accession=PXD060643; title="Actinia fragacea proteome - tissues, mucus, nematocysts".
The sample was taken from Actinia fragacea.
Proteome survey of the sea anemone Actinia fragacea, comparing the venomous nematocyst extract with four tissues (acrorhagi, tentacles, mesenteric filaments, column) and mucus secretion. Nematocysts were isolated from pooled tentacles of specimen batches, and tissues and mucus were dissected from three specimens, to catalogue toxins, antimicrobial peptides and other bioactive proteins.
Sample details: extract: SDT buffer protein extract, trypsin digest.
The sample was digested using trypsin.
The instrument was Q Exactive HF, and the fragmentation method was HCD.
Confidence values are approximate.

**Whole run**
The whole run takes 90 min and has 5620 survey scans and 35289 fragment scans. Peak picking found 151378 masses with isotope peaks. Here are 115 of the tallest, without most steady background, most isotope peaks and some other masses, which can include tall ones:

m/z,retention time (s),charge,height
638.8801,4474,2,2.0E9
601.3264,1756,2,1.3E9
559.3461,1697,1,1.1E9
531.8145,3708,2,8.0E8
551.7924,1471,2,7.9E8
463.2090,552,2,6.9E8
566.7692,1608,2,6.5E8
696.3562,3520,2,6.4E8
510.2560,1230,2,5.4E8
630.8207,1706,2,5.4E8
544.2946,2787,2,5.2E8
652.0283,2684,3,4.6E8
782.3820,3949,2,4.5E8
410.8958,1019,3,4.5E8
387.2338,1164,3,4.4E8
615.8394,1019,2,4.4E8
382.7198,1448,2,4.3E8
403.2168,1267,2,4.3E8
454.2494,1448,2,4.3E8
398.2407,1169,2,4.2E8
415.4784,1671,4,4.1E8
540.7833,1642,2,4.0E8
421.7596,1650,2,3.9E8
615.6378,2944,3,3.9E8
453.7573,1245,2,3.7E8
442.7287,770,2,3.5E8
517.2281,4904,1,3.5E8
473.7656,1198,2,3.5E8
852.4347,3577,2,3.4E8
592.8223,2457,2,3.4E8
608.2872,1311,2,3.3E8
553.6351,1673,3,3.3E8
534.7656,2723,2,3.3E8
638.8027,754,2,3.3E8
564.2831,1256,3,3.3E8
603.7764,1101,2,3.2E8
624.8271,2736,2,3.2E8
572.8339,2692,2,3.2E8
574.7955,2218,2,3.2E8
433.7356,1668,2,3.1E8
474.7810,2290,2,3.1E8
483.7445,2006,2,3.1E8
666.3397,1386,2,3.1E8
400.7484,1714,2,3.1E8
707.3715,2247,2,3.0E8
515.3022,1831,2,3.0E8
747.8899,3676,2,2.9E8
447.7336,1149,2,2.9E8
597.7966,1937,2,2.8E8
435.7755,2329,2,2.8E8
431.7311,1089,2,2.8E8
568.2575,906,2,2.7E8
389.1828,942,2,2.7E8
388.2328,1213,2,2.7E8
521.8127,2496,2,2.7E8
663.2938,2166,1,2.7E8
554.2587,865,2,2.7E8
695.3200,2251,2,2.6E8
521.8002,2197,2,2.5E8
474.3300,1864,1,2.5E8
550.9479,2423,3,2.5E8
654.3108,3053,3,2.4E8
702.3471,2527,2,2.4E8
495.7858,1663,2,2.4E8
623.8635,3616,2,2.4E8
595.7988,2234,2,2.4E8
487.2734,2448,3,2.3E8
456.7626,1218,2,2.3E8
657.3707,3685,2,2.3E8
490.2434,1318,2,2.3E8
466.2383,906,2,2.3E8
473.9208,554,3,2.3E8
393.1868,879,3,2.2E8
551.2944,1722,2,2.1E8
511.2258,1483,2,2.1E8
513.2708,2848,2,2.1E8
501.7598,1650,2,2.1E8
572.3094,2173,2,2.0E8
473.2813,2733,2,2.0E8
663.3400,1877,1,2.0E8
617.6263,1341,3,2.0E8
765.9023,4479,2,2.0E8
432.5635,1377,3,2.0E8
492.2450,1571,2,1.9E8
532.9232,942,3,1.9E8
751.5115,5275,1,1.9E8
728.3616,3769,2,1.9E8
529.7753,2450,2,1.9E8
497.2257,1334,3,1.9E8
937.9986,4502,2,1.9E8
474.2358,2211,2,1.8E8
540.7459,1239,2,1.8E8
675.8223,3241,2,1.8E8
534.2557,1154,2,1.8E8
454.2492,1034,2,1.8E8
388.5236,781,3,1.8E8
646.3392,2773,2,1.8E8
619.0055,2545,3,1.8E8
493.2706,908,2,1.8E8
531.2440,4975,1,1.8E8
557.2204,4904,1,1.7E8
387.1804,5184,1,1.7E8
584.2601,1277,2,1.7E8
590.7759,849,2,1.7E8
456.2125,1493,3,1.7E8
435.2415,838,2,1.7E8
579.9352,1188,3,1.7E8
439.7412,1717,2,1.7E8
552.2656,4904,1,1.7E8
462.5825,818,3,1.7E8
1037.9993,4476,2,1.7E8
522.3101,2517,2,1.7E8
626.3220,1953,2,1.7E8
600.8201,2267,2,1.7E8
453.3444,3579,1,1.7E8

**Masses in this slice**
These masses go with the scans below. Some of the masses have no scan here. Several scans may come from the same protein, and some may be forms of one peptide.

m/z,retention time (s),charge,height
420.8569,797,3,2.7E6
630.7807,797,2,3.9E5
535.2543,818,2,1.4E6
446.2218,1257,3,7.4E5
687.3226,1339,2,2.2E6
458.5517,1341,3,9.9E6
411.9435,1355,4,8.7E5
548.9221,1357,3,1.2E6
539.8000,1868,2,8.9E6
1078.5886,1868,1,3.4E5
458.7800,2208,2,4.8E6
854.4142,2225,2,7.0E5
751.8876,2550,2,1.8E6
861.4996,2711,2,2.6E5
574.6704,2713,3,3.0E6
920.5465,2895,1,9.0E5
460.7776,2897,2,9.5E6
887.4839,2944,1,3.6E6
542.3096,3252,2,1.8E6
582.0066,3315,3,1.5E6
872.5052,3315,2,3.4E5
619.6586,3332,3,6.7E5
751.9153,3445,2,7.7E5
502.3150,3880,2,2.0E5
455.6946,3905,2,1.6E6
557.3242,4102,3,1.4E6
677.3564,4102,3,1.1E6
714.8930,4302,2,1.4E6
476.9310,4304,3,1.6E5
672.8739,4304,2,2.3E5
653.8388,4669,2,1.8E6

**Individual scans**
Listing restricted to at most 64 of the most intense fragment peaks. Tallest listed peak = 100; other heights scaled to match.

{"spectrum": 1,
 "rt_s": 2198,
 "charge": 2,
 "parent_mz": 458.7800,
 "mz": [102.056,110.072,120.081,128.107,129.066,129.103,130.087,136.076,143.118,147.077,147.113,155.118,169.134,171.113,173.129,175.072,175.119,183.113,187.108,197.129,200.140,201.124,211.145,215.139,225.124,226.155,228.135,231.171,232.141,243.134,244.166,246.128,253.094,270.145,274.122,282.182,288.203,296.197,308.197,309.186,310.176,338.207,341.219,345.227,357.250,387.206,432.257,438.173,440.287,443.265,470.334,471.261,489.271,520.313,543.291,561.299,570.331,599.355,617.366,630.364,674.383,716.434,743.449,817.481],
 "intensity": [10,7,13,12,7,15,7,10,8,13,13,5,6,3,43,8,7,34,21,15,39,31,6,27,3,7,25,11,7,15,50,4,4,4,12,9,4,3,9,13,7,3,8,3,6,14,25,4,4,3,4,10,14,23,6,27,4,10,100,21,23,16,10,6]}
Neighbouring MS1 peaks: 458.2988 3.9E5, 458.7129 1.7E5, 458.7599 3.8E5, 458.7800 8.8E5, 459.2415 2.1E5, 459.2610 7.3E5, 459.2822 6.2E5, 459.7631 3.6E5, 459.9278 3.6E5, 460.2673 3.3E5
Fragment annotation: y1 +K = 147.113; y2 +Y = 310.176; y4 +PL = 520.313; y5 +P = 617.366; y5(2+) = 309.186; y6 +V = 716.434; y7 +T = 817.481; b2 +VT = 201.124; y1-18 = 129.103; y1-17 = 130.087; b2-18 = 183.113; b3-18 = 282.182; a2 = 173.129; PPL internal = 308.197; PPLY internal = 471.261; imm(Y) = 136.076
Peptide: VTVPPLYK
Confidence: 99%
Protein: 60S ribosomal protein L18a (LOC116301669, A0A6P8IIP3, Actinia tenebrosa)

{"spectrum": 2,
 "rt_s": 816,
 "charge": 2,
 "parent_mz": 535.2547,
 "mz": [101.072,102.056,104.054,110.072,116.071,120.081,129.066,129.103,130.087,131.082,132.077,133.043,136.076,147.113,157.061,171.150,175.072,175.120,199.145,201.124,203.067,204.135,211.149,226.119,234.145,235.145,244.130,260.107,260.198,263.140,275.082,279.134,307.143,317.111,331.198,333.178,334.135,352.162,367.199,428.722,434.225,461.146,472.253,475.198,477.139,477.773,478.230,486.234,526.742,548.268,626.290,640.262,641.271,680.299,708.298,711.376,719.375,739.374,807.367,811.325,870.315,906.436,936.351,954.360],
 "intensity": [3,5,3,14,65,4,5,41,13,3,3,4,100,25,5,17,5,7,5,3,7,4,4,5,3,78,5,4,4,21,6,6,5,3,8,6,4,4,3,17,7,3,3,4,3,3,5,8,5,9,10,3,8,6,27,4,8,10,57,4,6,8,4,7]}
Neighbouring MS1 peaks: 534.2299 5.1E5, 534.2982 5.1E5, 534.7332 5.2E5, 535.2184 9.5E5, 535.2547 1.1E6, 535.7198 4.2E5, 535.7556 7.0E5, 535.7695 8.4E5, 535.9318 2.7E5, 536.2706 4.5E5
Fragment annotation: y1 +K = 147.113; y3 +GE = 333.178; y4 +T = 434.225; y5 +N = 548.268; y6 +C[+57.0215] = 708.298; y7 +V = 807.367; y8 +V = 906.436; b2 +YV = 263.140; y1-18 = 129.103; y1-17 = 130.087; a2 = 235.145; parent-17(2+) = 526.742; VV-28 internal = 171.150; VV internal = 199.145; VC[+57.0215] internal = 260.107; C[+57.0215]N internal = 275.082; VC[+57.0215]NT internal = 475.198; imm(E) = 102.056; imm(C(cam)) = 133.043; imm(Y) = 136.076
Peptide: YVVC[+57.0215]NTGEK
Confidence: 99%
Protein: Calmodulin-A-like (LOC116302053, A0A6P8IK73, Actinia tenebrosa)

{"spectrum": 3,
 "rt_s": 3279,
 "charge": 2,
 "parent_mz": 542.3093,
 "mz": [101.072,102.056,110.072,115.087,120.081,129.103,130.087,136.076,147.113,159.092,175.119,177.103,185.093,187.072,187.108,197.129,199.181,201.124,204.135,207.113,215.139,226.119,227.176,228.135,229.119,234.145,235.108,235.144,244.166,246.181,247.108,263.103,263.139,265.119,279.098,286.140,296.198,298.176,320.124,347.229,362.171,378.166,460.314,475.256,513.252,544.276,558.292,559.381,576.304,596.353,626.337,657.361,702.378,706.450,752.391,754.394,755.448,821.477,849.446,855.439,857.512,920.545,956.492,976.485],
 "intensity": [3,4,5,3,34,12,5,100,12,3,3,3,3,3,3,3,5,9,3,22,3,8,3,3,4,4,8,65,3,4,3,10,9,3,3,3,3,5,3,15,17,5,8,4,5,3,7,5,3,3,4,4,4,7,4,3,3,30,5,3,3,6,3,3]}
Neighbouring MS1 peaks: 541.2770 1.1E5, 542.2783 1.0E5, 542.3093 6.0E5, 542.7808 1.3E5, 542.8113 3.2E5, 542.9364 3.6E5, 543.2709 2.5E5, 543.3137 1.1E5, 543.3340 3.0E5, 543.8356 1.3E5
Fragment annotation: y1 +K = 147.113; y2 +V = 246.181; y3 +T = 347.229; y4 +I = 460.314; y5 +V = 559.381; y6 +F = 706.450; y7 +D = 821.477; y8 +V = 920.545; b2 +YV = 263.139; b3 +D = 378.166; y1-18 = 129.103; y1-17 = 130.087; a2 = 235.144; IT-18 internal = 197.129; TV internal = 201.124; IT internal = 215.139; DF-28 internal = 235.108; DF internal = 263.103; VDF internal = 362.171; DFVI internal = 475.256; imm(F) = 120.081; imm(Y) = 136.076
Peptide: YVDFVITVK
Confidence: 99%
Protein: Skeletal aspartic acid-rich protein 2-like isoform X1 (LOC116300756, A0A6P8IFK8, Actinia tenebrosa)

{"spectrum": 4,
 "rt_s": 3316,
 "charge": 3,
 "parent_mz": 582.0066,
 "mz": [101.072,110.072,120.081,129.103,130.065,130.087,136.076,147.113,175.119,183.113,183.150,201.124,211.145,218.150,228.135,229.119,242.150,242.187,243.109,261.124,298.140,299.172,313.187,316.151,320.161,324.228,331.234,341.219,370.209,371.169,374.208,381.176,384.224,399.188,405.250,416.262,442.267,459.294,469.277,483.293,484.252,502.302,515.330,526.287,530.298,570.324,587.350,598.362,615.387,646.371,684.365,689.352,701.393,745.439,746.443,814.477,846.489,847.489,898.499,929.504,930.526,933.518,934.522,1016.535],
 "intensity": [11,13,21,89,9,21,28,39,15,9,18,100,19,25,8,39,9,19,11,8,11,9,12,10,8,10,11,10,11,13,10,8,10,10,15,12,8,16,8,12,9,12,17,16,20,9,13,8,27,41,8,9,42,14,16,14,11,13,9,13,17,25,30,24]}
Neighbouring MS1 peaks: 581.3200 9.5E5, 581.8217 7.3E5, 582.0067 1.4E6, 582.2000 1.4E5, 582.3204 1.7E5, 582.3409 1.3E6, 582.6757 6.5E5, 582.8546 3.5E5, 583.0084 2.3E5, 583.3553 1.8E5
Fragment annotation: y1 +K = 147.113; y2 +A = 218.150; y3 +I = 331.234; y4 +Q = 459.294; y5 +Q = 587.350; y6 +N = 701.393; y7 +L = 814.477; y8 +D = 929.504; y9 +S = 1016.535; b2 +LK = 242.187; b3 +Y = 405.250; b4 +P = 502.302; b5 +L = 615.387; b8 +LSD = 930.526; y1-18 = 129.103; y1-17 = 130.087; y2-17 = 201.124; y4-17 = 442.267; y5-17 = 570.324; y6-17 = 684.365; b5-17 = 598.362; PL-28 internal = 183.150; PL internal = 211.145; LN internal = 228.135; QI internal = 242.150; NQ internal = 243.109; YP internal = 261.124; QIA internal = 313.187; PLL internal = 324.228; QQI internal = 370.209; NQQ internal = 371.169; YPL internal = 374.208; LNQQ internal = 484.252; PLLSD internal = 526.287; imm(Q) = 101.072; imm(Y) = 136.076
Peptide: LKYPLLSDLNQQIAK
Confidence: 99%
Protein: thioredoxin-dependent peroxiredoxin (LOC116302337, A0A6P8IL11, Actinia tenebrosa)
Probable co-eluting peptide: DLSTVMVLQR, 2+, precursor 581.32. Ions: y1 = 175.119; b2 = 229.119; b3 = 316.151; y3 = 416.262; y4 = 515.330; y5 = 646.371; y6 = 745.439; y7 = 846.489; y8 = 933.518

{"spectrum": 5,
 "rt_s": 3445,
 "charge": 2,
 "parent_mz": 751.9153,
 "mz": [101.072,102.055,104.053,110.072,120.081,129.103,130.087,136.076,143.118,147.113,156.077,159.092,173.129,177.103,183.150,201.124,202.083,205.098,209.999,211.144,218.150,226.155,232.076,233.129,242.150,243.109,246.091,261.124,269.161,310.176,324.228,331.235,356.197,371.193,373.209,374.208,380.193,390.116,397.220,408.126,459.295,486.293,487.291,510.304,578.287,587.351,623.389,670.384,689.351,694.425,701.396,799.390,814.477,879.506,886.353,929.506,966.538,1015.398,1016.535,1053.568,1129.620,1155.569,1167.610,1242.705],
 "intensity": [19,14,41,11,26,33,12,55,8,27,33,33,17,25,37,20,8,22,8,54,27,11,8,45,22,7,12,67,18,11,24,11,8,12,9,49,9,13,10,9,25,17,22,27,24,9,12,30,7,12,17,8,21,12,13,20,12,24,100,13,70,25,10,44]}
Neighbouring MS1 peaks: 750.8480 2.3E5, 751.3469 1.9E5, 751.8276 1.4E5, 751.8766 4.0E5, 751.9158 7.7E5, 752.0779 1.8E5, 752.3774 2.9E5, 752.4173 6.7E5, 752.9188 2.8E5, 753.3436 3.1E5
Relative to scan 4, the neutral mass is about 241.18 Da lighter. The peaks in common include scan 4's y2, y3, y4, y5, y6, y7, y8 and y9. Shifted by that mass: that scan's b4 to 261.124 (b2 here), b5 to 374.208 (b3 here), b8 to 689.351 (b6 here).
Fragment annotation: y1 +K = 147.113; y2 +A = 218.150; y3 +I = 331.235; y4 +Q = 459.295; y5 +Q = 587.351; y6 +N = 701.396; y7 +L = 814.477; y8 +D = 929.506; y9 +S = 1016.535; y10 +L = 1129.620; y11 +L = 1242.705; y12(2+) +P = 670.384; b2 +YP = 261.124; b3 +L = 374.208; b4 +L = 487.291; b6 +SD = 689.351; y1-18 = 129.103; y1-17 = 130.087; y2-17 = 201.124; b3-18 = 356.197; b10-17 = 1155.569; a2 = 233.129; PL-28 internal = 183.150; PL internal = 211.144; QI internal = 242.150; NQ internal = 243.109; PLL internal = 324.228; imm(Q) = 101.072; imm(Y) = 136.076
Peptide: YPLLSDLNQQIAK
Confidence: 99%
Protein: thioredoxin-dependent peroxiredoxin (LOC116302337, A0A6P8IL11, Actinia tenebrosa)

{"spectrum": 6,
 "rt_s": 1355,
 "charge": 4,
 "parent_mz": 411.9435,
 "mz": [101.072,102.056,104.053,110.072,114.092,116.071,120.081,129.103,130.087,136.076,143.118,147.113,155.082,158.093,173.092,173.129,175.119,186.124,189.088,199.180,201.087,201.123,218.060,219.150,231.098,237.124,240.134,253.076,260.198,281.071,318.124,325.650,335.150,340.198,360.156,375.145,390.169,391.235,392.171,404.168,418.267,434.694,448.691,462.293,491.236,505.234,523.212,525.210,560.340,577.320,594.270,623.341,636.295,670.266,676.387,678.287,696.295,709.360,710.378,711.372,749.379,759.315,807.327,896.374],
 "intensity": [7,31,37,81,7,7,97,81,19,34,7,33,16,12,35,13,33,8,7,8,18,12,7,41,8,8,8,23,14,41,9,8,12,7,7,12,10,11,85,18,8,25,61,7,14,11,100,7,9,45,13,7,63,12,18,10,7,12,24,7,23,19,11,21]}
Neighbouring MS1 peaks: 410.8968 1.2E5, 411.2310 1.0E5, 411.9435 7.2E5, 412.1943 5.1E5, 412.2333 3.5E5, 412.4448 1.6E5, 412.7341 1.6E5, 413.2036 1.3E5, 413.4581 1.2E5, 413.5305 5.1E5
Fragment annotation: y1 +R = 175.119; y2 +C[+57.0215] = 335.150; y3 +G = 392.171; y4 +M = 523.212; y5 +I = 636.295; y6 +L = 749.379; y10(2+) = 594.270; b2 +AE = 201.087; b7 = 759.315; b8 +H = 896.374; b8(2+) = 448.691; b9(2+) +L = 505.234; y1-17 = 158.093; y2-17 = 318.124; y3-17 = 375.145; a2 = 173.092; GC[+57.0215] internal = 218.060; imm(E) = 102.056; imm(M) = 104.053; imm(H) = 110.072
Peptide: AEEKDADHLIMGC[+57.0215]R
Confidence: 99%
Protein: Uncharacterized protein LOC116289179 (LOC116289179, A0A6P8H6A1, Actinia tenebrosa)

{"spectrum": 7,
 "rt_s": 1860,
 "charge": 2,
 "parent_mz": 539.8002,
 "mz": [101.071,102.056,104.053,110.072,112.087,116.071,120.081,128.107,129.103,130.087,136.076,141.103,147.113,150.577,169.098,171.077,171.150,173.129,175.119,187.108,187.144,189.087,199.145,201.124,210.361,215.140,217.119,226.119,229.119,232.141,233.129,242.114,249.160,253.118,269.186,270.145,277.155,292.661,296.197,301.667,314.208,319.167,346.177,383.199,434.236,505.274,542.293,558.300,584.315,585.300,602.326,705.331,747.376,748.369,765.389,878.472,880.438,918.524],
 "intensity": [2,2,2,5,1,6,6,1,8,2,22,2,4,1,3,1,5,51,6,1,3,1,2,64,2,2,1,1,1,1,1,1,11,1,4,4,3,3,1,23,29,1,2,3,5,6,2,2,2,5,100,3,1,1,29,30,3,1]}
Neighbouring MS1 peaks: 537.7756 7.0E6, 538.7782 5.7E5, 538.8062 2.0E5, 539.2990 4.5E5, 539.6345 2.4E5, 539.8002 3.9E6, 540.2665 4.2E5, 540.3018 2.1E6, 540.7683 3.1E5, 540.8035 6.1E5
Fragment annotation: y1 +R = 175.119; y2 +G = 232.141; y4 +TT = 434.236; y5 +A = 505.274; y6 +P = 602.326; y6(2+) = 301.667; y7 +Y = 765.389; y7(2+) = 383.199; y8 +L = 878.472; b2 +SI = 201.124; b3 +L = 314.208; y6-18 = 584.315; y6-17 = 585.300; y6-18(2+) = 292.661; y7-18 = 747.376; y7-17 = 748.369; b3-18 = 296.197; a2 = 173.129; PA-28 internal = 141.103; PA internal = 169.098; LY-28 internal = 249.160; PAT internal = 270.145; LY internal = 277.155; imm(R-17) = 112.087; imm(Y) = 136.076
Peptide: SILYPATTGR
Confidence: 99%
Protein: Peroxiredoxin-6-like (LOC116304834, A0A6P8IU89, Actinia tenebrosa)

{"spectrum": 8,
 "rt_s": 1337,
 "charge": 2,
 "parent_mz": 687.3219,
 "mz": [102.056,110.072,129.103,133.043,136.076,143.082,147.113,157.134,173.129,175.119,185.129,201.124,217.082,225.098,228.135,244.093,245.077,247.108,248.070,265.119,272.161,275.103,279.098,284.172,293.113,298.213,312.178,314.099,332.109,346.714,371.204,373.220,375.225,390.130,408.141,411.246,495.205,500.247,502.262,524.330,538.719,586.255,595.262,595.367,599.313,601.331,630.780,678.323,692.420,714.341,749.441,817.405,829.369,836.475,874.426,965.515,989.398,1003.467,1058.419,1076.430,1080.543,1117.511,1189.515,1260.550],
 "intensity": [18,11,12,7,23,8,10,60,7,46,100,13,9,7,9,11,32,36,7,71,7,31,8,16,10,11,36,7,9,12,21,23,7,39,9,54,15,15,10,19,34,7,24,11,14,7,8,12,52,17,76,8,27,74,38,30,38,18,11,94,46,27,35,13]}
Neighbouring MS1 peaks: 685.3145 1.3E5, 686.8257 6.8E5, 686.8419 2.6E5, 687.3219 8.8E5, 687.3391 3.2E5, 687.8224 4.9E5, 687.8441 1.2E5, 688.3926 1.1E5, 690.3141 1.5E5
Fragment annotation: y1 +K = 147.113; y2 +H = 284.172; y3 +S = 371.204; y4 +E = 500.247; y5 +V = 599.313; y6 +D = 714.341; y7 +D = 829.369; y8 +C[+57.0215] = 989.398; y8(2+) = 495.205; y9 +S = 1076.430; y9(2+) = 538.719; y10 +L = 1189.515; y10(2+) = 595.262; y11 +A = 1260.550; y11(2+) = 630.780; b2 +IA = 185.129; b3 +L = 298.213; y1-18 = 129.103; y9-18 = 1058.419; y10-18(2+) = 586.255; a2 = 157.134; parent-18(2+) = 678.323; ALS internal = 272.161; imm(E) = 102.056; imm(H) = 110.072; imm(C(cam)) = 133.043
Peptide: IALSC[+57.0215]DDVESHK
Confidence: 99%
Protein: Peroxiredoxin-6-like (LOC116304834, A0A6P8IU89, Actinia tenebrosa)

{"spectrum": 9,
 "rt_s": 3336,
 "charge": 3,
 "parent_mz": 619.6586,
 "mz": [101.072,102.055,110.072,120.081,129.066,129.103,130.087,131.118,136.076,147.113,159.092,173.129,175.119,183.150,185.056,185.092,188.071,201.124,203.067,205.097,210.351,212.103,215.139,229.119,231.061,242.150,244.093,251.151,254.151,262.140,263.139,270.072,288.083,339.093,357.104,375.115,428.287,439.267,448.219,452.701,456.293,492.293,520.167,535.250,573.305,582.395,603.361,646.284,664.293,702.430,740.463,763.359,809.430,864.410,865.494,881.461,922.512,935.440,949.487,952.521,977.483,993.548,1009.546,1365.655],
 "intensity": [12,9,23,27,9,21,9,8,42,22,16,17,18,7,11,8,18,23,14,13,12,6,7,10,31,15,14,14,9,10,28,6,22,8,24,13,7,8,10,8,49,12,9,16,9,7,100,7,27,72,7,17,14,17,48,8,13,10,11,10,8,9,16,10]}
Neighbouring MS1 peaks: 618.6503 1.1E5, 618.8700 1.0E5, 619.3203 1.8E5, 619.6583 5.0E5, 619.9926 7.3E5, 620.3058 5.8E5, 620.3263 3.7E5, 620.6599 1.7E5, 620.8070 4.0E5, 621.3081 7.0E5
Fragment annotation: y1 +K = 147.113; y2 +D = 262.140; y3 +W = 448.219; y4 +S = 535.250; y5 +E = 664.293; y6 +V = 763.359; y7 +T = 864.410; y8 +A = 935.440; y12 = 1365.655; b2 +IQ = 242.150; b4 +LH = 492.293; b7 +PYG = 809.430; b8 +L = 922.512; b9 +A = 993.548; y1-18 = 129.103; y1-17 = 130.087; y5-18 = 646.284; imm(Q) = 101.072; imm(E) = 102.055; imm(H) = 110.072; imm(Y) = 136.076; imm(W) = 159.092
Peptide: IQLHPYGLATVESWDK
Confidence: 99%
Protein: Uncharacterized protein LOC116289179 (LOC116289179, A0A6P8H6A1, Actinia tenebrosa)

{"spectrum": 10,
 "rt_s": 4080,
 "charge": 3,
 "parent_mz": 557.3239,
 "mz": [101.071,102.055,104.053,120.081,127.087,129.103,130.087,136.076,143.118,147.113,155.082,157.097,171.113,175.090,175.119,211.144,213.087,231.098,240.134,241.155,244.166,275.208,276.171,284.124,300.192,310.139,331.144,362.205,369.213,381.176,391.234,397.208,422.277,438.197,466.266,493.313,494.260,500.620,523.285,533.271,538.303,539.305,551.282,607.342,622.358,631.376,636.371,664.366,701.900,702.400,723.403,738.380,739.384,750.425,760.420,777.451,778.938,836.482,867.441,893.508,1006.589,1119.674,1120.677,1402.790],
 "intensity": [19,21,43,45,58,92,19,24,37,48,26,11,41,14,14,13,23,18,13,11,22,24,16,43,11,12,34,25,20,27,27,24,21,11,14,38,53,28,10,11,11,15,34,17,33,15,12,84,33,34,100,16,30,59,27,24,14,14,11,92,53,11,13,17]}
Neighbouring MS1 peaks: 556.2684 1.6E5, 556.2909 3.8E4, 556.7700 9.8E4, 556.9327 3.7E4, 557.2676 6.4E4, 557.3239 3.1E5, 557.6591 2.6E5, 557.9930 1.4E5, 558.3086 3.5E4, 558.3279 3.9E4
Fragment annotation: y1 +K = 147.113; y2 +K = 275.208; y3 +F = 422.277; y4 +A = 493.313; y5 +E = 622.358; y6 +T = 723.403; y6(2+) = 362.205; y7 +I = 836.482; y8 +G = 893.508; y9 +L = 1006.589; y10 +I = 1119.674; y13 +PDA = 1402.790; y13(2+) = 701.900; y14(2+) +P = 750.425; y14(3+) = 500.620; y15(2+) +G = 778.938; b2 +LG = 171.113; b6 = 551.282; b7 +I = 664.366; b8 +L = 777.451; y1-18 = 129.103; y1-17 = 130.087; b6-18 = 533.271; a2 = 143.118; a6 = 523.285; a7 = 636.371; GP-28 internal = 127.087; GP internal = 155.082; PD internal = 213.087; TE internal = 231.098; FK internal = 276.171; PDA internal = 284.124; PPD internal = 310.139; PPDA internal = 381.176; PDAI internal = 397.208; PPDAI internal = 494.260; PPDAIL internal = 607.342; imm(E) = 102.055; imm(F) = 120.081; y13(2+)+i = 702.400; y10+i = 1120.677
Peptide: LGPPDAILGITEAFKK
Confidence: 99%
Protein: Aspartate aminotransferase, mitochondrial (LOC116288528, A0A6P8H6T5, Actinia tenebrosa)

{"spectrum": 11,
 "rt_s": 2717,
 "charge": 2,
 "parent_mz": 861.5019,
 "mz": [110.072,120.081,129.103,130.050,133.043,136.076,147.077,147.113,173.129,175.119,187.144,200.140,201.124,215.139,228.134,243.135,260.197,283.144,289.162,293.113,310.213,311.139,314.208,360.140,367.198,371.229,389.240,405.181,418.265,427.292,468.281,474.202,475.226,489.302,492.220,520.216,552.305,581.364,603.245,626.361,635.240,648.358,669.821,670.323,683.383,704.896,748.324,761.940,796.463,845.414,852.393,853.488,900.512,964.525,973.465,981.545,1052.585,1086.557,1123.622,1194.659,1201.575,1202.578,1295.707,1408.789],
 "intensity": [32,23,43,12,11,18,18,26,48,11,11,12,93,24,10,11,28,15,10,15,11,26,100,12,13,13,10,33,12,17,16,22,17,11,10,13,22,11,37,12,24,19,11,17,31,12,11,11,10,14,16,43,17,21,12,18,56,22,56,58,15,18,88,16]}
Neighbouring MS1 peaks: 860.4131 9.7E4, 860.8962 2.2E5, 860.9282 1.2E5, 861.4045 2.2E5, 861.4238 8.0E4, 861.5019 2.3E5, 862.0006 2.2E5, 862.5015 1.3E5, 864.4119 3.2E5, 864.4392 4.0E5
Fragment annotation: y1 +K = 147.113; y2 +I = 260.197; y4 +SA = 418.265; y5 +A = 489.302; y6 +H = 626.361; y7 +G = 683.383; y8 +I = 796.463; y9 +G = 853.488; y10 +Q = 981.545; y11 +A = 1052.585; y12 +A = 1123.622; y13 +A = 1194.659; y14 +T = 1295.707; y14(2+) = 648.358; y15 +I = 1408.789; y15(2+) = 704.896; b2 +TV = 201.124; b3 +L = 314.208; b4 +I = 427.292; y1-18 = 129.103; y10-17 = 964.525; b6-18 = 581.364; a2 = 173.129; IT-28 internal = 187.144; IT internal = 215.139; GIG internal = 228.134; imm(H) = 110.072
Peptide: TVLITAAAQGIGHASAIK
Confidence: 99%
Protein: Dehydrogenase/reductase SDR family member 6 (LOC116290964, A0A6P8HG57, Actinia tenebrosa)

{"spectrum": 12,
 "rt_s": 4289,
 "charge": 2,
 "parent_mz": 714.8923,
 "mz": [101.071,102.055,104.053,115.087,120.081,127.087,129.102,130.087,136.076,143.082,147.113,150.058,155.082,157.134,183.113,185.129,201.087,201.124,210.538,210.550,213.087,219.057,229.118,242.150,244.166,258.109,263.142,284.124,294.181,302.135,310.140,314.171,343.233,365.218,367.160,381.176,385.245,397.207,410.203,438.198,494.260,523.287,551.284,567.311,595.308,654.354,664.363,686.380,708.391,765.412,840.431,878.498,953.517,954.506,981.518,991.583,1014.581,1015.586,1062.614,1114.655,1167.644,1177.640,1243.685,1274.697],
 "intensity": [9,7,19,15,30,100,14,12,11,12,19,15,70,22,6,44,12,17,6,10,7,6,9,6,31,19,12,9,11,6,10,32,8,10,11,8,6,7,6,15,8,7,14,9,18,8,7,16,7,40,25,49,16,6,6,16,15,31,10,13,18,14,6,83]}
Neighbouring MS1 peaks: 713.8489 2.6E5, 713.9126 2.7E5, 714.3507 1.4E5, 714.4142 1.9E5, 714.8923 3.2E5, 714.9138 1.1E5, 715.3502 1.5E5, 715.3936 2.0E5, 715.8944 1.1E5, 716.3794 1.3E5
Relative to scan 10, the neutral mass is about 241.18 Da lighter. Shared peaks include scan 10's y1. Moved by the same mass: that scan's y7 to 595.308 (y5 here), y9 to 765.412 (y7 here), y10 to 878.498 (y8 here).
Fragment annotation: y1 +K = 147.113; y2 +F = 294.181; y3 +A = 365.218; y4 +E = 494.260; y5 +T = 595.308; y6 +I = 708.391; y7 +G = 765.412; y8 +L = 878.498; y9 +I = 991.583; y10 +A = 1062.614; y11 +D = 1177.640; y12 +P = 1274.697; y13(2+) +P = 686.380; b2 +GP = 155.082; b4 +PD = 367.160; b5 +A = 438.198; b6 +I = 551.284; b7 +L = 664.363; y1-18 = 129.102; y1-17 = 130.087; a2 = 127.087; a5 = 410.203; a6 = 523.287; AI-28 internal = 157.134; AI internal = 185.129; EA internal = 201.087; PD internal = 213.087; PDA internal = 284.124; TEA internal = 302.135; PPD internal = 310.140; PPDA internal = 381.176; LGIT internal = 385.245; PDAI internal = 397.207; PDAILG internal = 567.311; imm(E) = 102.055; imm(F) = 120.081
Peptide: GPPDAILGITEAFK
Confidence: 99%
Protein: Aspartate aminotransferase, mitochondrial (LOC116288528, A0A6P8H6T5, Actinia tenebrosa)

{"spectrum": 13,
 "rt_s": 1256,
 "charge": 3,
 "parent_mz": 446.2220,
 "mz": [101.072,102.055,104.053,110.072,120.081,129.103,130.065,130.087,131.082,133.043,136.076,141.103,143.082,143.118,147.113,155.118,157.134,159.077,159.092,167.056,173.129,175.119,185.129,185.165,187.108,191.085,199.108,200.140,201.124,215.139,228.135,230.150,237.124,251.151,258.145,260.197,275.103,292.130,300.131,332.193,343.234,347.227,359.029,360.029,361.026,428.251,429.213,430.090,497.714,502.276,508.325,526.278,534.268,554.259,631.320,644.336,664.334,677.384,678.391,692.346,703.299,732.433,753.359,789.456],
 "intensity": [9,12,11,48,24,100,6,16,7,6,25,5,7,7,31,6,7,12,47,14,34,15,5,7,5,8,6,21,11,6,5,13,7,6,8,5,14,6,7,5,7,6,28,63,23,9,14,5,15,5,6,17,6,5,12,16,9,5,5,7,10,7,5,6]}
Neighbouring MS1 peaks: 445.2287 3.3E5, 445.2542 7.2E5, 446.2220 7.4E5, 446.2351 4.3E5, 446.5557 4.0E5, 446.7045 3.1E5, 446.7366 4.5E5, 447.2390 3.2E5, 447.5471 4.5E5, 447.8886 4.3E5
Fragment annotation: y2 +WS = 292.130; y8(2+) = 497.714; y9(2+) +I = 554.259; b2 +TK = 230.150; b3 +I = 343.234; imm(E) = 102.055; imm(M) = 104.053; imm(H) = 110.072; imm(W) = 159.092
Peptide: TKIPEHAMHWS
Confidence: 25%
Protein: thioredoxin-dependent peroxiredoxin (LOC116302337, A0A6P8IL11, Actinia tenebrosa), if the peptide is right

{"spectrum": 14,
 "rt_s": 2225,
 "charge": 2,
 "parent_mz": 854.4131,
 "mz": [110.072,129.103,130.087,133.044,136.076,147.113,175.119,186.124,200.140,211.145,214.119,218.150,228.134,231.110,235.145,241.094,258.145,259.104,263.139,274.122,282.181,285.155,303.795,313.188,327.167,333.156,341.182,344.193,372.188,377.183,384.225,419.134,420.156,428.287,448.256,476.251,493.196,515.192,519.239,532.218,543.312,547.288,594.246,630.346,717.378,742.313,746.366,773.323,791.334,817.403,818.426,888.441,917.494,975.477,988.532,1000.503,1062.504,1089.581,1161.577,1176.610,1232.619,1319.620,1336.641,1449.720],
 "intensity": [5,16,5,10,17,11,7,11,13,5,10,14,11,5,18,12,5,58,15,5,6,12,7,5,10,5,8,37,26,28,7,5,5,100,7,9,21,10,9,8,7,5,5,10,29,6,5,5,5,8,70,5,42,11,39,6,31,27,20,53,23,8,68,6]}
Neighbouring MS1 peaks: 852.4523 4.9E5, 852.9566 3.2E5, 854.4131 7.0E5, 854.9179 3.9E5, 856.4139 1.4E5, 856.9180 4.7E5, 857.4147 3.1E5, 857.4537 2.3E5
Fragment annotation: y1 +K = 147.113; y2 +A = 218.150; y4 +PL = 428.287; y5 +D = 543.312; y6 +S = 630.346; y7 +S = 717.378; y8 +T = 818.426; y9 +V = 917.494; y10 +A = 988.532; y11 +T = 1089.581; y12 +S = 1176.610; y13 +C[+57.0215] = 1336.641; y14 +I = 1449.720; b3 +GSN = 259.104; b4 +I = 372.188; b5 +C[+57.0215] = 532.218; b8 +STA = 791.334; y1-18 = 129.103; y1-17 = 130.087; y2-18 = 200.140; y13-17 = 1319.620; b3-18 = 241.094; b5-17 = 515.192; b8-18 = 773.323; a3 = 231.110; a4 = 344.193; PL internal = 211.145; NI internal = 228.134; IC[+57.0215] internal = 274.122; PLA internal = 282.181; C[+57.0215]STA internal = 420.156; imm(C(cam)) = 133.044
Peptide: GSNIC[+57.0215]STAVTSSDPLAK
Confidence: 99%
Protein: Uncharacterized protein LOC116304920 (LOC116304920, A0A6P8IU57, Actinia tenebrosa)

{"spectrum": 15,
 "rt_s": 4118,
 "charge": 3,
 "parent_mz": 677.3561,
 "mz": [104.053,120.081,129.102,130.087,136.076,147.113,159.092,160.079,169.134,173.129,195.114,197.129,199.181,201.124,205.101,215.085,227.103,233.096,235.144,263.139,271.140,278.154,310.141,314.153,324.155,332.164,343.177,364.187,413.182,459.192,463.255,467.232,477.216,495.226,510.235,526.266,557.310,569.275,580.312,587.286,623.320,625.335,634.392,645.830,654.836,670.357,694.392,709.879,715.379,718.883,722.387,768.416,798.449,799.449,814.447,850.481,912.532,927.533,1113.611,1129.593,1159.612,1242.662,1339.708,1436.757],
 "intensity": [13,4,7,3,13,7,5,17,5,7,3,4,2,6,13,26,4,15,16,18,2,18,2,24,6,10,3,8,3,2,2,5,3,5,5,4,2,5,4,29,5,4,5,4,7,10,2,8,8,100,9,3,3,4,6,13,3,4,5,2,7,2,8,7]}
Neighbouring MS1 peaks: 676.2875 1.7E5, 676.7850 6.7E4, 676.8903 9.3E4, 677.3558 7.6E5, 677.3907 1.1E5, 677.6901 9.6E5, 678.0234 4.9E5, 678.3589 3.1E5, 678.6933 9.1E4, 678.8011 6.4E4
Fragment annotation: -
Peptide: no confident match

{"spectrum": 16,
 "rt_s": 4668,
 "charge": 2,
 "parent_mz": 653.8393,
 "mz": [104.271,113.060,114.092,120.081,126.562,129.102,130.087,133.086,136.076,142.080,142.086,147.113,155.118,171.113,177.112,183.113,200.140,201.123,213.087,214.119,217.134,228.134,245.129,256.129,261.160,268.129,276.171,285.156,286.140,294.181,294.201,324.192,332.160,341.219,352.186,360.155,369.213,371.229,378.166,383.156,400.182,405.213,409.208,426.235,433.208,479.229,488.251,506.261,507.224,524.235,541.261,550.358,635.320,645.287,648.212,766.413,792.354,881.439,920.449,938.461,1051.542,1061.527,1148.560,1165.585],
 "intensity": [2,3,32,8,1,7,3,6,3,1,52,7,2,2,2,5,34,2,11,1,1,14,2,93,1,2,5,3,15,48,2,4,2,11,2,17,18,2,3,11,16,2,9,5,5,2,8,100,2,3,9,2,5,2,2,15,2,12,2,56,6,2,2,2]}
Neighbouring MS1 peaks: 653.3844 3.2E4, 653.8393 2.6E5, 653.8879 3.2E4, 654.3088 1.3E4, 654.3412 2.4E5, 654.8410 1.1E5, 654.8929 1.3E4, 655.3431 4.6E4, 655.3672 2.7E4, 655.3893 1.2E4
Fragment annotation: y1 +K = 147.113; y2 +F = 294.181; y3 +D = 409.208; y4 +P = 506.261; y6 +IF = 766.413; y7 +D = 881.439; y8 +G = 938.461; y9 +L = 1051.542; y10 +N = 1165.585; b1 +[+42.0106]-V = 142.086; b2 +N = 256.129; b3 +L = 369.213; b4 +G = 426.235; b5 +D = 541.261; y1-18 = 129.102; y1-17 = 130.087; y2-18 = 276.171; y4-18 = 488.251; y5-18 = 635.320; y8-18 = 920.449; y10-17 = 1148.560; b3-17 = 352.186; b5-17 = 524.235; a1 = 114.092; a2 = 228.134; a3 = 341.219; LG internal = 171.113; PD internal = 213.087; FP-28 internal = 217.134; FP internal = 245.129; IF internal = 261.160; NLG internal = 285.156; LGD internal = 286.140; FPD internal = 360.155; NLGD internal = 400.182; GDIF internal = 433.208; FPDF internal = 507.224; imm(F) = 120.081
Peptide: [+42.0106]-VNLGDIFPDFK
Confidence: 99%
Protein: Peroxiredoxin-6-like (LOC116304834, A0A6P8IU89, Actinia tenebrosa)

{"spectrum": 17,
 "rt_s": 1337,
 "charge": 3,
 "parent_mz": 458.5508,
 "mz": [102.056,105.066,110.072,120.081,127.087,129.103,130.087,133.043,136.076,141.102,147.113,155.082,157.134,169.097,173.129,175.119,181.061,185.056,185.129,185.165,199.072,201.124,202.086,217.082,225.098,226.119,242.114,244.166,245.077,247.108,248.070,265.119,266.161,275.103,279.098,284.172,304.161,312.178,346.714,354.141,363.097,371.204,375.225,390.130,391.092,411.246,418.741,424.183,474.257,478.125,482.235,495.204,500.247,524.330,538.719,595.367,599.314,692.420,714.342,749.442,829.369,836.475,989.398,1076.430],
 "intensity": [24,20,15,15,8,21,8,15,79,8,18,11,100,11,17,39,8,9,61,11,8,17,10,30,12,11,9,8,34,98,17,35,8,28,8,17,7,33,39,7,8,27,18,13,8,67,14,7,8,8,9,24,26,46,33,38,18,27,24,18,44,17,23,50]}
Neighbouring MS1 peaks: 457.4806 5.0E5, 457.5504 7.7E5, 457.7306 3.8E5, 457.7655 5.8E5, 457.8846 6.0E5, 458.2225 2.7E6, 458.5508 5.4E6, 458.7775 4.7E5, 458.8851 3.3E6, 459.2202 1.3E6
The same neutral mass as scan 8, in a different charge state and at about the same time. Shared peaks include scan 8's y4, y5, y6, y7, y8, y8(2+), y9 and y9(2+).
Fragment annotation: y1 +K = 147.113; y2 +H = 284.172; y3 +S = 371.204; y4 +E = 500.247; y5 +V = 599.314; y6 +D = 714.342; y7 +D = 829.369; y8 +C[+57.0215] = 989.398; y8(2+) = 495.204; y9 +S = 1076.430; y9(2+) = 538.719; b2 +IA = 185.129; y1-18 = 129.103; y1-17 = 130.087; y2-18 = 266.161; y4-18 = 482.235; y4-17(2+) = 242.114; a2 = 157.134; ESH internal = 354.141; SC[+57.0215]D internal = 363.097; C[+57.0215]DD internal = 391.092; SC[+57.0215]DD internal = 478.125; imm(E) = 102.056; imm(H) = 110.072; imm(C(cam)) = 133.043
Peptide: IALSC[+57.0215]DDVESHK
Confidence: 99%
Protein: Peroxiredoxin-6-like (LOC116304834, A0A6P8IU89, Actinia tenebrosa)

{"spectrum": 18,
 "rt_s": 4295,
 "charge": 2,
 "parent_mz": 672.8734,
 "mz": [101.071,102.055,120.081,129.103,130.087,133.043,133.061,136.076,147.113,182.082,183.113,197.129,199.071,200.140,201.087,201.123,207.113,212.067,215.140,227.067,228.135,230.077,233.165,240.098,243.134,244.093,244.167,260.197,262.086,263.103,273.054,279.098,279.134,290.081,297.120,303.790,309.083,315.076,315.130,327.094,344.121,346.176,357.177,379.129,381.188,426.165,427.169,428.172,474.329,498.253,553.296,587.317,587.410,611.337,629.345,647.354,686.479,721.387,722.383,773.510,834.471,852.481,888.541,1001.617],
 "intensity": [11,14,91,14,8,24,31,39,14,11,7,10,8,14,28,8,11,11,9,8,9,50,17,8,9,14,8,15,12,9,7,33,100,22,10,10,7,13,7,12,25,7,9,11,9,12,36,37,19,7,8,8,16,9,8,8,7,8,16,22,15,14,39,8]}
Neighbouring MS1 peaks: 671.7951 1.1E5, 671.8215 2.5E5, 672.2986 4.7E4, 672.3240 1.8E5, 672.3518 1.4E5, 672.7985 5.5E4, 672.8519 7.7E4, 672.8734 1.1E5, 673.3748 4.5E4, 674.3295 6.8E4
Fragment annotation: y1 +K = 147.113; y2 +I = 260.197; y4 +TL = 474.329; y5 +I = 587.410; y6 +V = 686.479; y7 +S = 773.510; y8 +D = 888.541; y9 +L = 1001.617; b2 +DN = 230.077; b3 +N = 344.121; y1-18 = 129.103; y1-17 = 130.087; b2-18 = 212.067; b3-17 = 327.094
Peptide: DNNLDSVITLIK
Confidence: 99%
Protein: type I protein arginine methyltransferase (LOC116297271, A0A6P8I9K1, Actinia tenebrosa)

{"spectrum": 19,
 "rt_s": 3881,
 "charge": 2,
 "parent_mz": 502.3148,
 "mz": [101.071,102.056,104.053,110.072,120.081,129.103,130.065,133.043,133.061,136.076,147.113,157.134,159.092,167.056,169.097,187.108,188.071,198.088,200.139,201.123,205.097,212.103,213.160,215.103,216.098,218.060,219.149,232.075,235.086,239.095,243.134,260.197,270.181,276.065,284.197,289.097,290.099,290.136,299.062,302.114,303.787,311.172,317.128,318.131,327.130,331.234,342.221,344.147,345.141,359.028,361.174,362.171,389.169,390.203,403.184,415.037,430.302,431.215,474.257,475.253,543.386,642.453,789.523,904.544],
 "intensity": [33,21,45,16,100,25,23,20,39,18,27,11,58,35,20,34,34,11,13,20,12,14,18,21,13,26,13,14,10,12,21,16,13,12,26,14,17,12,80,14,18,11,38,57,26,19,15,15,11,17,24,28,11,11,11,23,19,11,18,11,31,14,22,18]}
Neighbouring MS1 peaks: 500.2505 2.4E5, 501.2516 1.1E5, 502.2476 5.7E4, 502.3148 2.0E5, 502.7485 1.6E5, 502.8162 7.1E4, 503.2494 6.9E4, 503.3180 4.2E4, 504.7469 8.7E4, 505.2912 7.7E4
Fragment annotation: y1 +K = 147.113; y2 +L = 260.197; y3 +A = 331.234; y4 +V = 430.302; y5 +L = 543.386; y6 +V = 642.453; y7 +F = 789.523; y8 +D = 904.544; b2 +VD = 215.103; b3 +F = 362.171; y1-18 = 129.103; a2 = 187.108; LVA internal = 284.197; DFVL internal = 475.253; imm(F) = 120.081
Peptide: VDFVLVALK
Confidence: 99%
Protein: Anoctamin (LOC116308792, A0A6P8J5Z0, Actinia tenebrosa)

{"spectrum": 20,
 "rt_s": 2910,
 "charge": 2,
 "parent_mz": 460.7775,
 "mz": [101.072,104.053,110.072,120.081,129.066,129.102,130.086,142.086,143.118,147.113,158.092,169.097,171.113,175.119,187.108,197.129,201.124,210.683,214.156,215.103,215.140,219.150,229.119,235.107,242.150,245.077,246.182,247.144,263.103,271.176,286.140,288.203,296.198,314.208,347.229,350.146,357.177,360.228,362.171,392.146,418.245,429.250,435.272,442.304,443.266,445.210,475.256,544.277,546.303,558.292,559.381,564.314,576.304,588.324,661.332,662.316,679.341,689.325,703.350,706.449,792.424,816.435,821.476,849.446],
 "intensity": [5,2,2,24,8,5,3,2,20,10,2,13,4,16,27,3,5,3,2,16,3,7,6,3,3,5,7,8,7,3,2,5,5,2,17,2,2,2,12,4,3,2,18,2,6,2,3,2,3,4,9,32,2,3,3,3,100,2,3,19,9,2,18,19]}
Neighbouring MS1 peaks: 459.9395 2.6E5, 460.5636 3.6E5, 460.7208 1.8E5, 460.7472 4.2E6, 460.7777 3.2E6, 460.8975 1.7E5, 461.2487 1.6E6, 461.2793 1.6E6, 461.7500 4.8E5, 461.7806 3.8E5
Compared with scan 3, this peptide measures about 163.06 Da lighter. Recurring here: that scan's y1, y2, y3, y5, y6 and y7. Moved by the same mass: scan 3's b3 to 215.103 (b2 here).
Fragment annotation: y1 +K = 147.113; y2 +V = 246.182; y3 +T = 347.229; y5 +VI = 559.381; y6 +F = 706.449; y7 +D = 821.476; b2 +VD = 215.103; b3 +F = 362.171; y1-18 = 129.102; y1-17 = 130.086; y4-18 = 442.304; a2 = 187.108; VIT-18 internal = 296.198; VIT internal = 314.208; FVI internal = 360.228; DFVI internal = 475.256; imm(F) = 120.081
Peptide: VDFVITVK
Confidence: 99%
Protein: Skeletal aspartic acid-rich protein 2-like isoform X1 (LOC116300756, A0A6P8IFK8, Actinia tenebrosa)

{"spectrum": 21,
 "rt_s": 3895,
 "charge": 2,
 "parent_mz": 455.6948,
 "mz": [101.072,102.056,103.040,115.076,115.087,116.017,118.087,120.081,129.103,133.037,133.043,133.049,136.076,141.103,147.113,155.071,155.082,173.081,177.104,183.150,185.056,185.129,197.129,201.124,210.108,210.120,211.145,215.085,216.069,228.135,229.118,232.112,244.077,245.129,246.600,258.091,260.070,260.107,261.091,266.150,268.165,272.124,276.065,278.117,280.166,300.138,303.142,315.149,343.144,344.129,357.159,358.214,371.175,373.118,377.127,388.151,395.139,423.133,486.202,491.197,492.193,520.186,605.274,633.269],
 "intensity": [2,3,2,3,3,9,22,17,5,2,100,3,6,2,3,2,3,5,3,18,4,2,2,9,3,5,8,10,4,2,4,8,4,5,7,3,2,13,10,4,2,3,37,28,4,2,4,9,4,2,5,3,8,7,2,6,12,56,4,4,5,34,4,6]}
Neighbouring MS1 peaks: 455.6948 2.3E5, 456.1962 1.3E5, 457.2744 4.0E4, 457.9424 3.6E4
Fragment annotation: -
Peptide: no confident match

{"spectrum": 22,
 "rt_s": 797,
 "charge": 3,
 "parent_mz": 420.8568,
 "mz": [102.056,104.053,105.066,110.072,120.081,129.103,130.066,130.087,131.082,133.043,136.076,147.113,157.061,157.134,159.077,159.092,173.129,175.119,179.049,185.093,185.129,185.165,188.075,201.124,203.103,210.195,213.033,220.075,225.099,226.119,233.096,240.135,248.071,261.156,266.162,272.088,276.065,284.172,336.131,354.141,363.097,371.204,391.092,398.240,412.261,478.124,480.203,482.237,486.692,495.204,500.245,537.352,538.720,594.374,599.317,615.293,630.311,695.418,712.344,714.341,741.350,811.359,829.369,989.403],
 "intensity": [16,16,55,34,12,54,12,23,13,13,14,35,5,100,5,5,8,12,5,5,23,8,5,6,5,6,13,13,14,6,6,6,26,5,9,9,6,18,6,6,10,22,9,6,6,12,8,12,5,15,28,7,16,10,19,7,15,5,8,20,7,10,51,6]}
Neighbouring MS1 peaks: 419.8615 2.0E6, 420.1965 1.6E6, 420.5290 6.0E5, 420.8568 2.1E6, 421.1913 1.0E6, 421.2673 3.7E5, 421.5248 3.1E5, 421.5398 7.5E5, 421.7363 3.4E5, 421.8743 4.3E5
Compared with scan 8, this peptide measures about 113.08 Da lighter. Recurring here: that scan's y3, y4, y5, y6, y7, y8, y8(2+) and y9(2+). Moved by the same mass: scan 8's b3 to 185.129 (b2 here).
Fragment annotation: y1 +K = 147.113; y2 +H = 284.172; y3 +S = 371.204; y4 +E = 500.245; y5 +V = 599.317; y6 +D = 714.341; y7 +D = 829.369; y8 +C[+57.0215] = 989.403; y8(2+) = 495.204; y9(2+) +S = 538.720; b2 +AL = 185.129; y1-18 = 129.103; y1-17 = 130.087; y2-18 = 266.162; y4-18 = 482.237; y7-18 = 811.359; y8-17(2+) = 486.692; a2 = 157.134; LS-28 internal = 173.129; LS internal = 201.124; SC[+57.0215]-28 internal = 220.075; SH internal = 225.099; SC[+57.0215] internal = 248.071; C[+57.0215]D internal = 276.065; ESH-18 internal = 336.131; ESH internal = 354.141; SC[+57.0215]D internal = 363.097; C[+57.0215]DD internal = 391.092; SC[+57.0215]DD internal = 478.124; imm(E) = 102.056; imm(H) = 110.072; imm(C(cam)) = 133.043
Peptide: ALSC[+57.0215]DDVESHK
Confidence: 99%
Protein: Peroxiredoxin-6-like (LOC116304834, A0A6P8IU89, Actinia tenebrosa)

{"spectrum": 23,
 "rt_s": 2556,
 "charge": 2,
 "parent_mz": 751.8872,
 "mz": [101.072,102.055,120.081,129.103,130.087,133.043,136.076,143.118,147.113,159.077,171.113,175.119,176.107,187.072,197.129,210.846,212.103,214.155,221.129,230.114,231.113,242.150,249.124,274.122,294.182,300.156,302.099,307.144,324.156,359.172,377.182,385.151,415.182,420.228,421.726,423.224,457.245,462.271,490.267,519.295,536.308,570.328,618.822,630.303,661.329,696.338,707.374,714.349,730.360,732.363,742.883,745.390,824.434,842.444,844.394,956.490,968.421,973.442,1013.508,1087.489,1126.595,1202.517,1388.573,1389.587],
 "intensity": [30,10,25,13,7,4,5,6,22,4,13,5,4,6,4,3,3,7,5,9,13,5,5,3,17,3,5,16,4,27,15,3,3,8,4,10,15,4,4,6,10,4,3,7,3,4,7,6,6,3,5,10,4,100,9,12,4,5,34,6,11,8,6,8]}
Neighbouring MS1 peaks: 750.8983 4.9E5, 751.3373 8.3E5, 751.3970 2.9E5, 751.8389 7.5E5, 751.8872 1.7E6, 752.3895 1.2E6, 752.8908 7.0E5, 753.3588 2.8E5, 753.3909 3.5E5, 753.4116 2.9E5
Fragment annotation: y1 +K = 147.113; y2 +C[+57.0215] = 307.144; y3 +I = 420.228; y4 +V = 519.295; y6 +PE = 745.390; y7 +P = 842.444; y7(2+) = 421.726; y8 +N = 956.490; y9 +G = 1013.508; y10 +I = 1126.595; b2 +FT = 249.124; b3 +Q = 377.182; b4 +I = 490.267; b6 +GN = 661.329; y1-18 = 129.103; y1-17 = 130.087; y7-18 = 824.434; y11-18(2+) = 618.822; b2-18 = 231.113; b3-18 = 359.172; a2 = 221.129; a4 = 462.271; parent-18(2+) = 742.883; IG-28 internal = 143.118; IG internal = 171.113; NP internal = 212.103; QI-28 internal = 214.155; TQ internal = 230.114; QI internal = 242.150; IC[+57.0215] internal = 274.122; PPE internal = 324.156; PPEV internal = 423.224; PPEVI internal = 536.308; PPEVIC[+57.0215] internal = 696.338; imm(Q) = 101.072; imm(E) = 102.055; imm(F) = 120.081; imm(C(cam)) = 133.043
Peptide: FTQIGNPPEVIC[+57.0215]K
Confidence: 99%
Protein: Uncharacterized protein LOC116289179 (LOC116289179, A0A6P8H6A1, Actinia tenebrosa)

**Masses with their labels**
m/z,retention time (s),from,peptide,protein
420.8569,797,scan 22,ALSC[+57.0215]DDVESHK,Peroxiredoxin-6-like (A0A6P8IU89)
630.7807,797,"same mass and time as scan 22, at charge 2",ALSC[+57.0215]DDVESHK,Peroxiredoxin-6-like (A0A6P8IU89)
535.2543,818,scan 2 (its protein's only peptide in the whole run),YVVC[+57.0215]NTGEK,Calmodulin-A-like (A0A6P8IK73) (rests on one peptide)
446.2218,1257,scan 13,TKIPEHAMHWS (only a guess),"thioredoxin-dependent peroxiredoxin (A0A6P8IL11), if the peptide is right"
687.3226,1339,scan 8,IALSC[+57.0215]DDVESHK,Peroxiredoxin-6-like (A0A6P8IU89)
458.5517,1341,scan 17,IALSC[+57.0215]DDVESHK,Peroxiredoxin-6-like (A0A6P8IU89)
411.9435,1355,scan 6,AEEKDADHLIMGC[+57.0215]R,Uncharacterized protein LOC116289179 (A0A6P8H6A1)
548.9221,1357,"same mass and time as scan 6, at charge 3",AEEKDADHLIMGC[+57.0215]R,Uncharacterized protein LOC116289179 (A0A6P8H6A1)
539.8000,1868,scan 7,SILYPATTGR,Peroxiredoxin-6-like (A0A6P8IU89)
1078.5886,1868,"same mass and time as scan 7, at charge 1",SILYPATTGR,Peroxiredoxin-6-like (A0A6P8IU89)
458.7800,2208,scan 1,VTVPPLYK,60S ribosomal protein L18a (A0A6P8IIP3)
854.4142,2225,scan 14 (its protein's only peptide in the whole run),GSNIC[+57.0215]STAVTSSDPLAK,Uncharacterized protein LOC116304920 (A0A6P8IU57) (rests on one peptide)
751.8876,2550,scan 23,FTQIGNPPEVIC[+57.0215]K,Uncharacterized protein LOC116289179 (A0A6P8H6A1)
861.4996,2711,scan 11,TVLITAAAQGIGHASAIK,Dehydrogenase/reductase SDR family member 6 (A0A6P8HG57)
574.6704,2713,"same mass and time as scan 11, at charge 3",TVLITAAAQGIGHASAIK,Dehydrogenase/reductase SDR family member 6 (A0A6P8HG57)
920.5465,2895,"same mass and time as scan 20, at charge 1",VDFVITVK,Skeletal aspartic acid-rich protein 2-like isoform X1 (A0A6P8IFK8)
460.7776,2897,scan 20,VDFVITVK,Skeletal aspartic acid-rich protein 2-like isoform X1 (A0A6P8IFK8)
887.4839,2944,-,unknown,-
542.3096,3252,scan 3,YVDFVITVK,Skeletal aspartic acid-rich protein 2-like isoform X1 (A0A6P8IFK8)
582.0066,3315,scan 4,LKYPLLSDLNQQIAK,thioredoxin-dependent peroxiredoxin (A0A6P8IL11)
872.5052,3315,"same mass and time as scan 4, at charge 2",LKYPLLSDLNQQIAK,thioredoxin-dependent peroxiredoxin (A0A6P8IL11)
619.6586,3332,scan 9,IQLHPYGLATVESWDK,Uncharacterized protein LOC116289179 (A0A6P8H6A1)
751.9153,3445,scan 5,YPLLSDLNQQIAK,thioredoxin-dependent peroxiredoxin (A0A6P8IL11)
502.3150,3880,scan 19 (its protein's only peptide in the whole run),VDFVLVALK,Anoctamin (A0A6P8J5Z0) (rests on one peptide)
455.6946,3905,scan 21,unknown,-
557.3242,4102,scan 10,LGPPDAILGITEAFKK,"Aspartate aminotransferase, mitochondrial (A0A6P8H6T5)"
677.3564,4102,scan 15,unknown,-
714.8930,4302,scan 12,GPPDAILGITEAFK,"Aspartate aminotransferase, mitochondrial (A0A6P8H6T5)"
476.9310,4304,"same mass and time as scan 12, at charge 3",GPPDAILGITEAFK,"Aspartate aminotransferase, mitochondrial (A0A6P8H6T5)"
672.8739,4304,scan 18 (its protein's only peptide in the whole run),DNNLDSVITLIK,type I protein arginine methyltransferase (A0A6P8I9K1) (rests on one peptide)
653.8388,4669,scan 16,[+42.0106]-VNLGDIFPDFK,Peroxiredoxin-6-like (A0A6P8IU89)

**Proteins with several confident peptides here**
- Scans 3 and 20: 2 peptides of Skeletal aspartic acid-rich protein 2-like isoform X1 (LOC116300756, A0A6P8IFK8, Actinia tenebrosa). These scans cover residues 186-194 of its 322 residues.
- Scans 4 and 5: 2 peptides of thioredoxin-dependent peroxiredoxin (LOC116302337, A0A6P8IL11, Actinia tenebrosa). These scans cover residues 157-171 of its 262 residues. Scan 13 may belong here too.
- Scans 6, 9 and 23: 3 peptides of Uncharacterized protein LOC116289179 (LOC116289179, A0A6P8H6A1, Actinia tenebrosa). These scans cover residues 53-68, 98-110 and 112-125 of its 165 residues.
- Scans 7, 8, 16, 17 and 22: 4 peptides of Peroxiredoxin-6-like (LOC116304834, A0A6P8IU89, Actinia tenebrosa). These scans cover residues 2-12, 66-77 and 139-148 of its 218 residues.
- Scans 10 and 12: 2 peptides of Aspartate aminotransferase, mitochondrial (LOC116288528, A0A6P8H6T5, Actinia tenebrosa). These scans cover residues 34-49 of its 281 residues.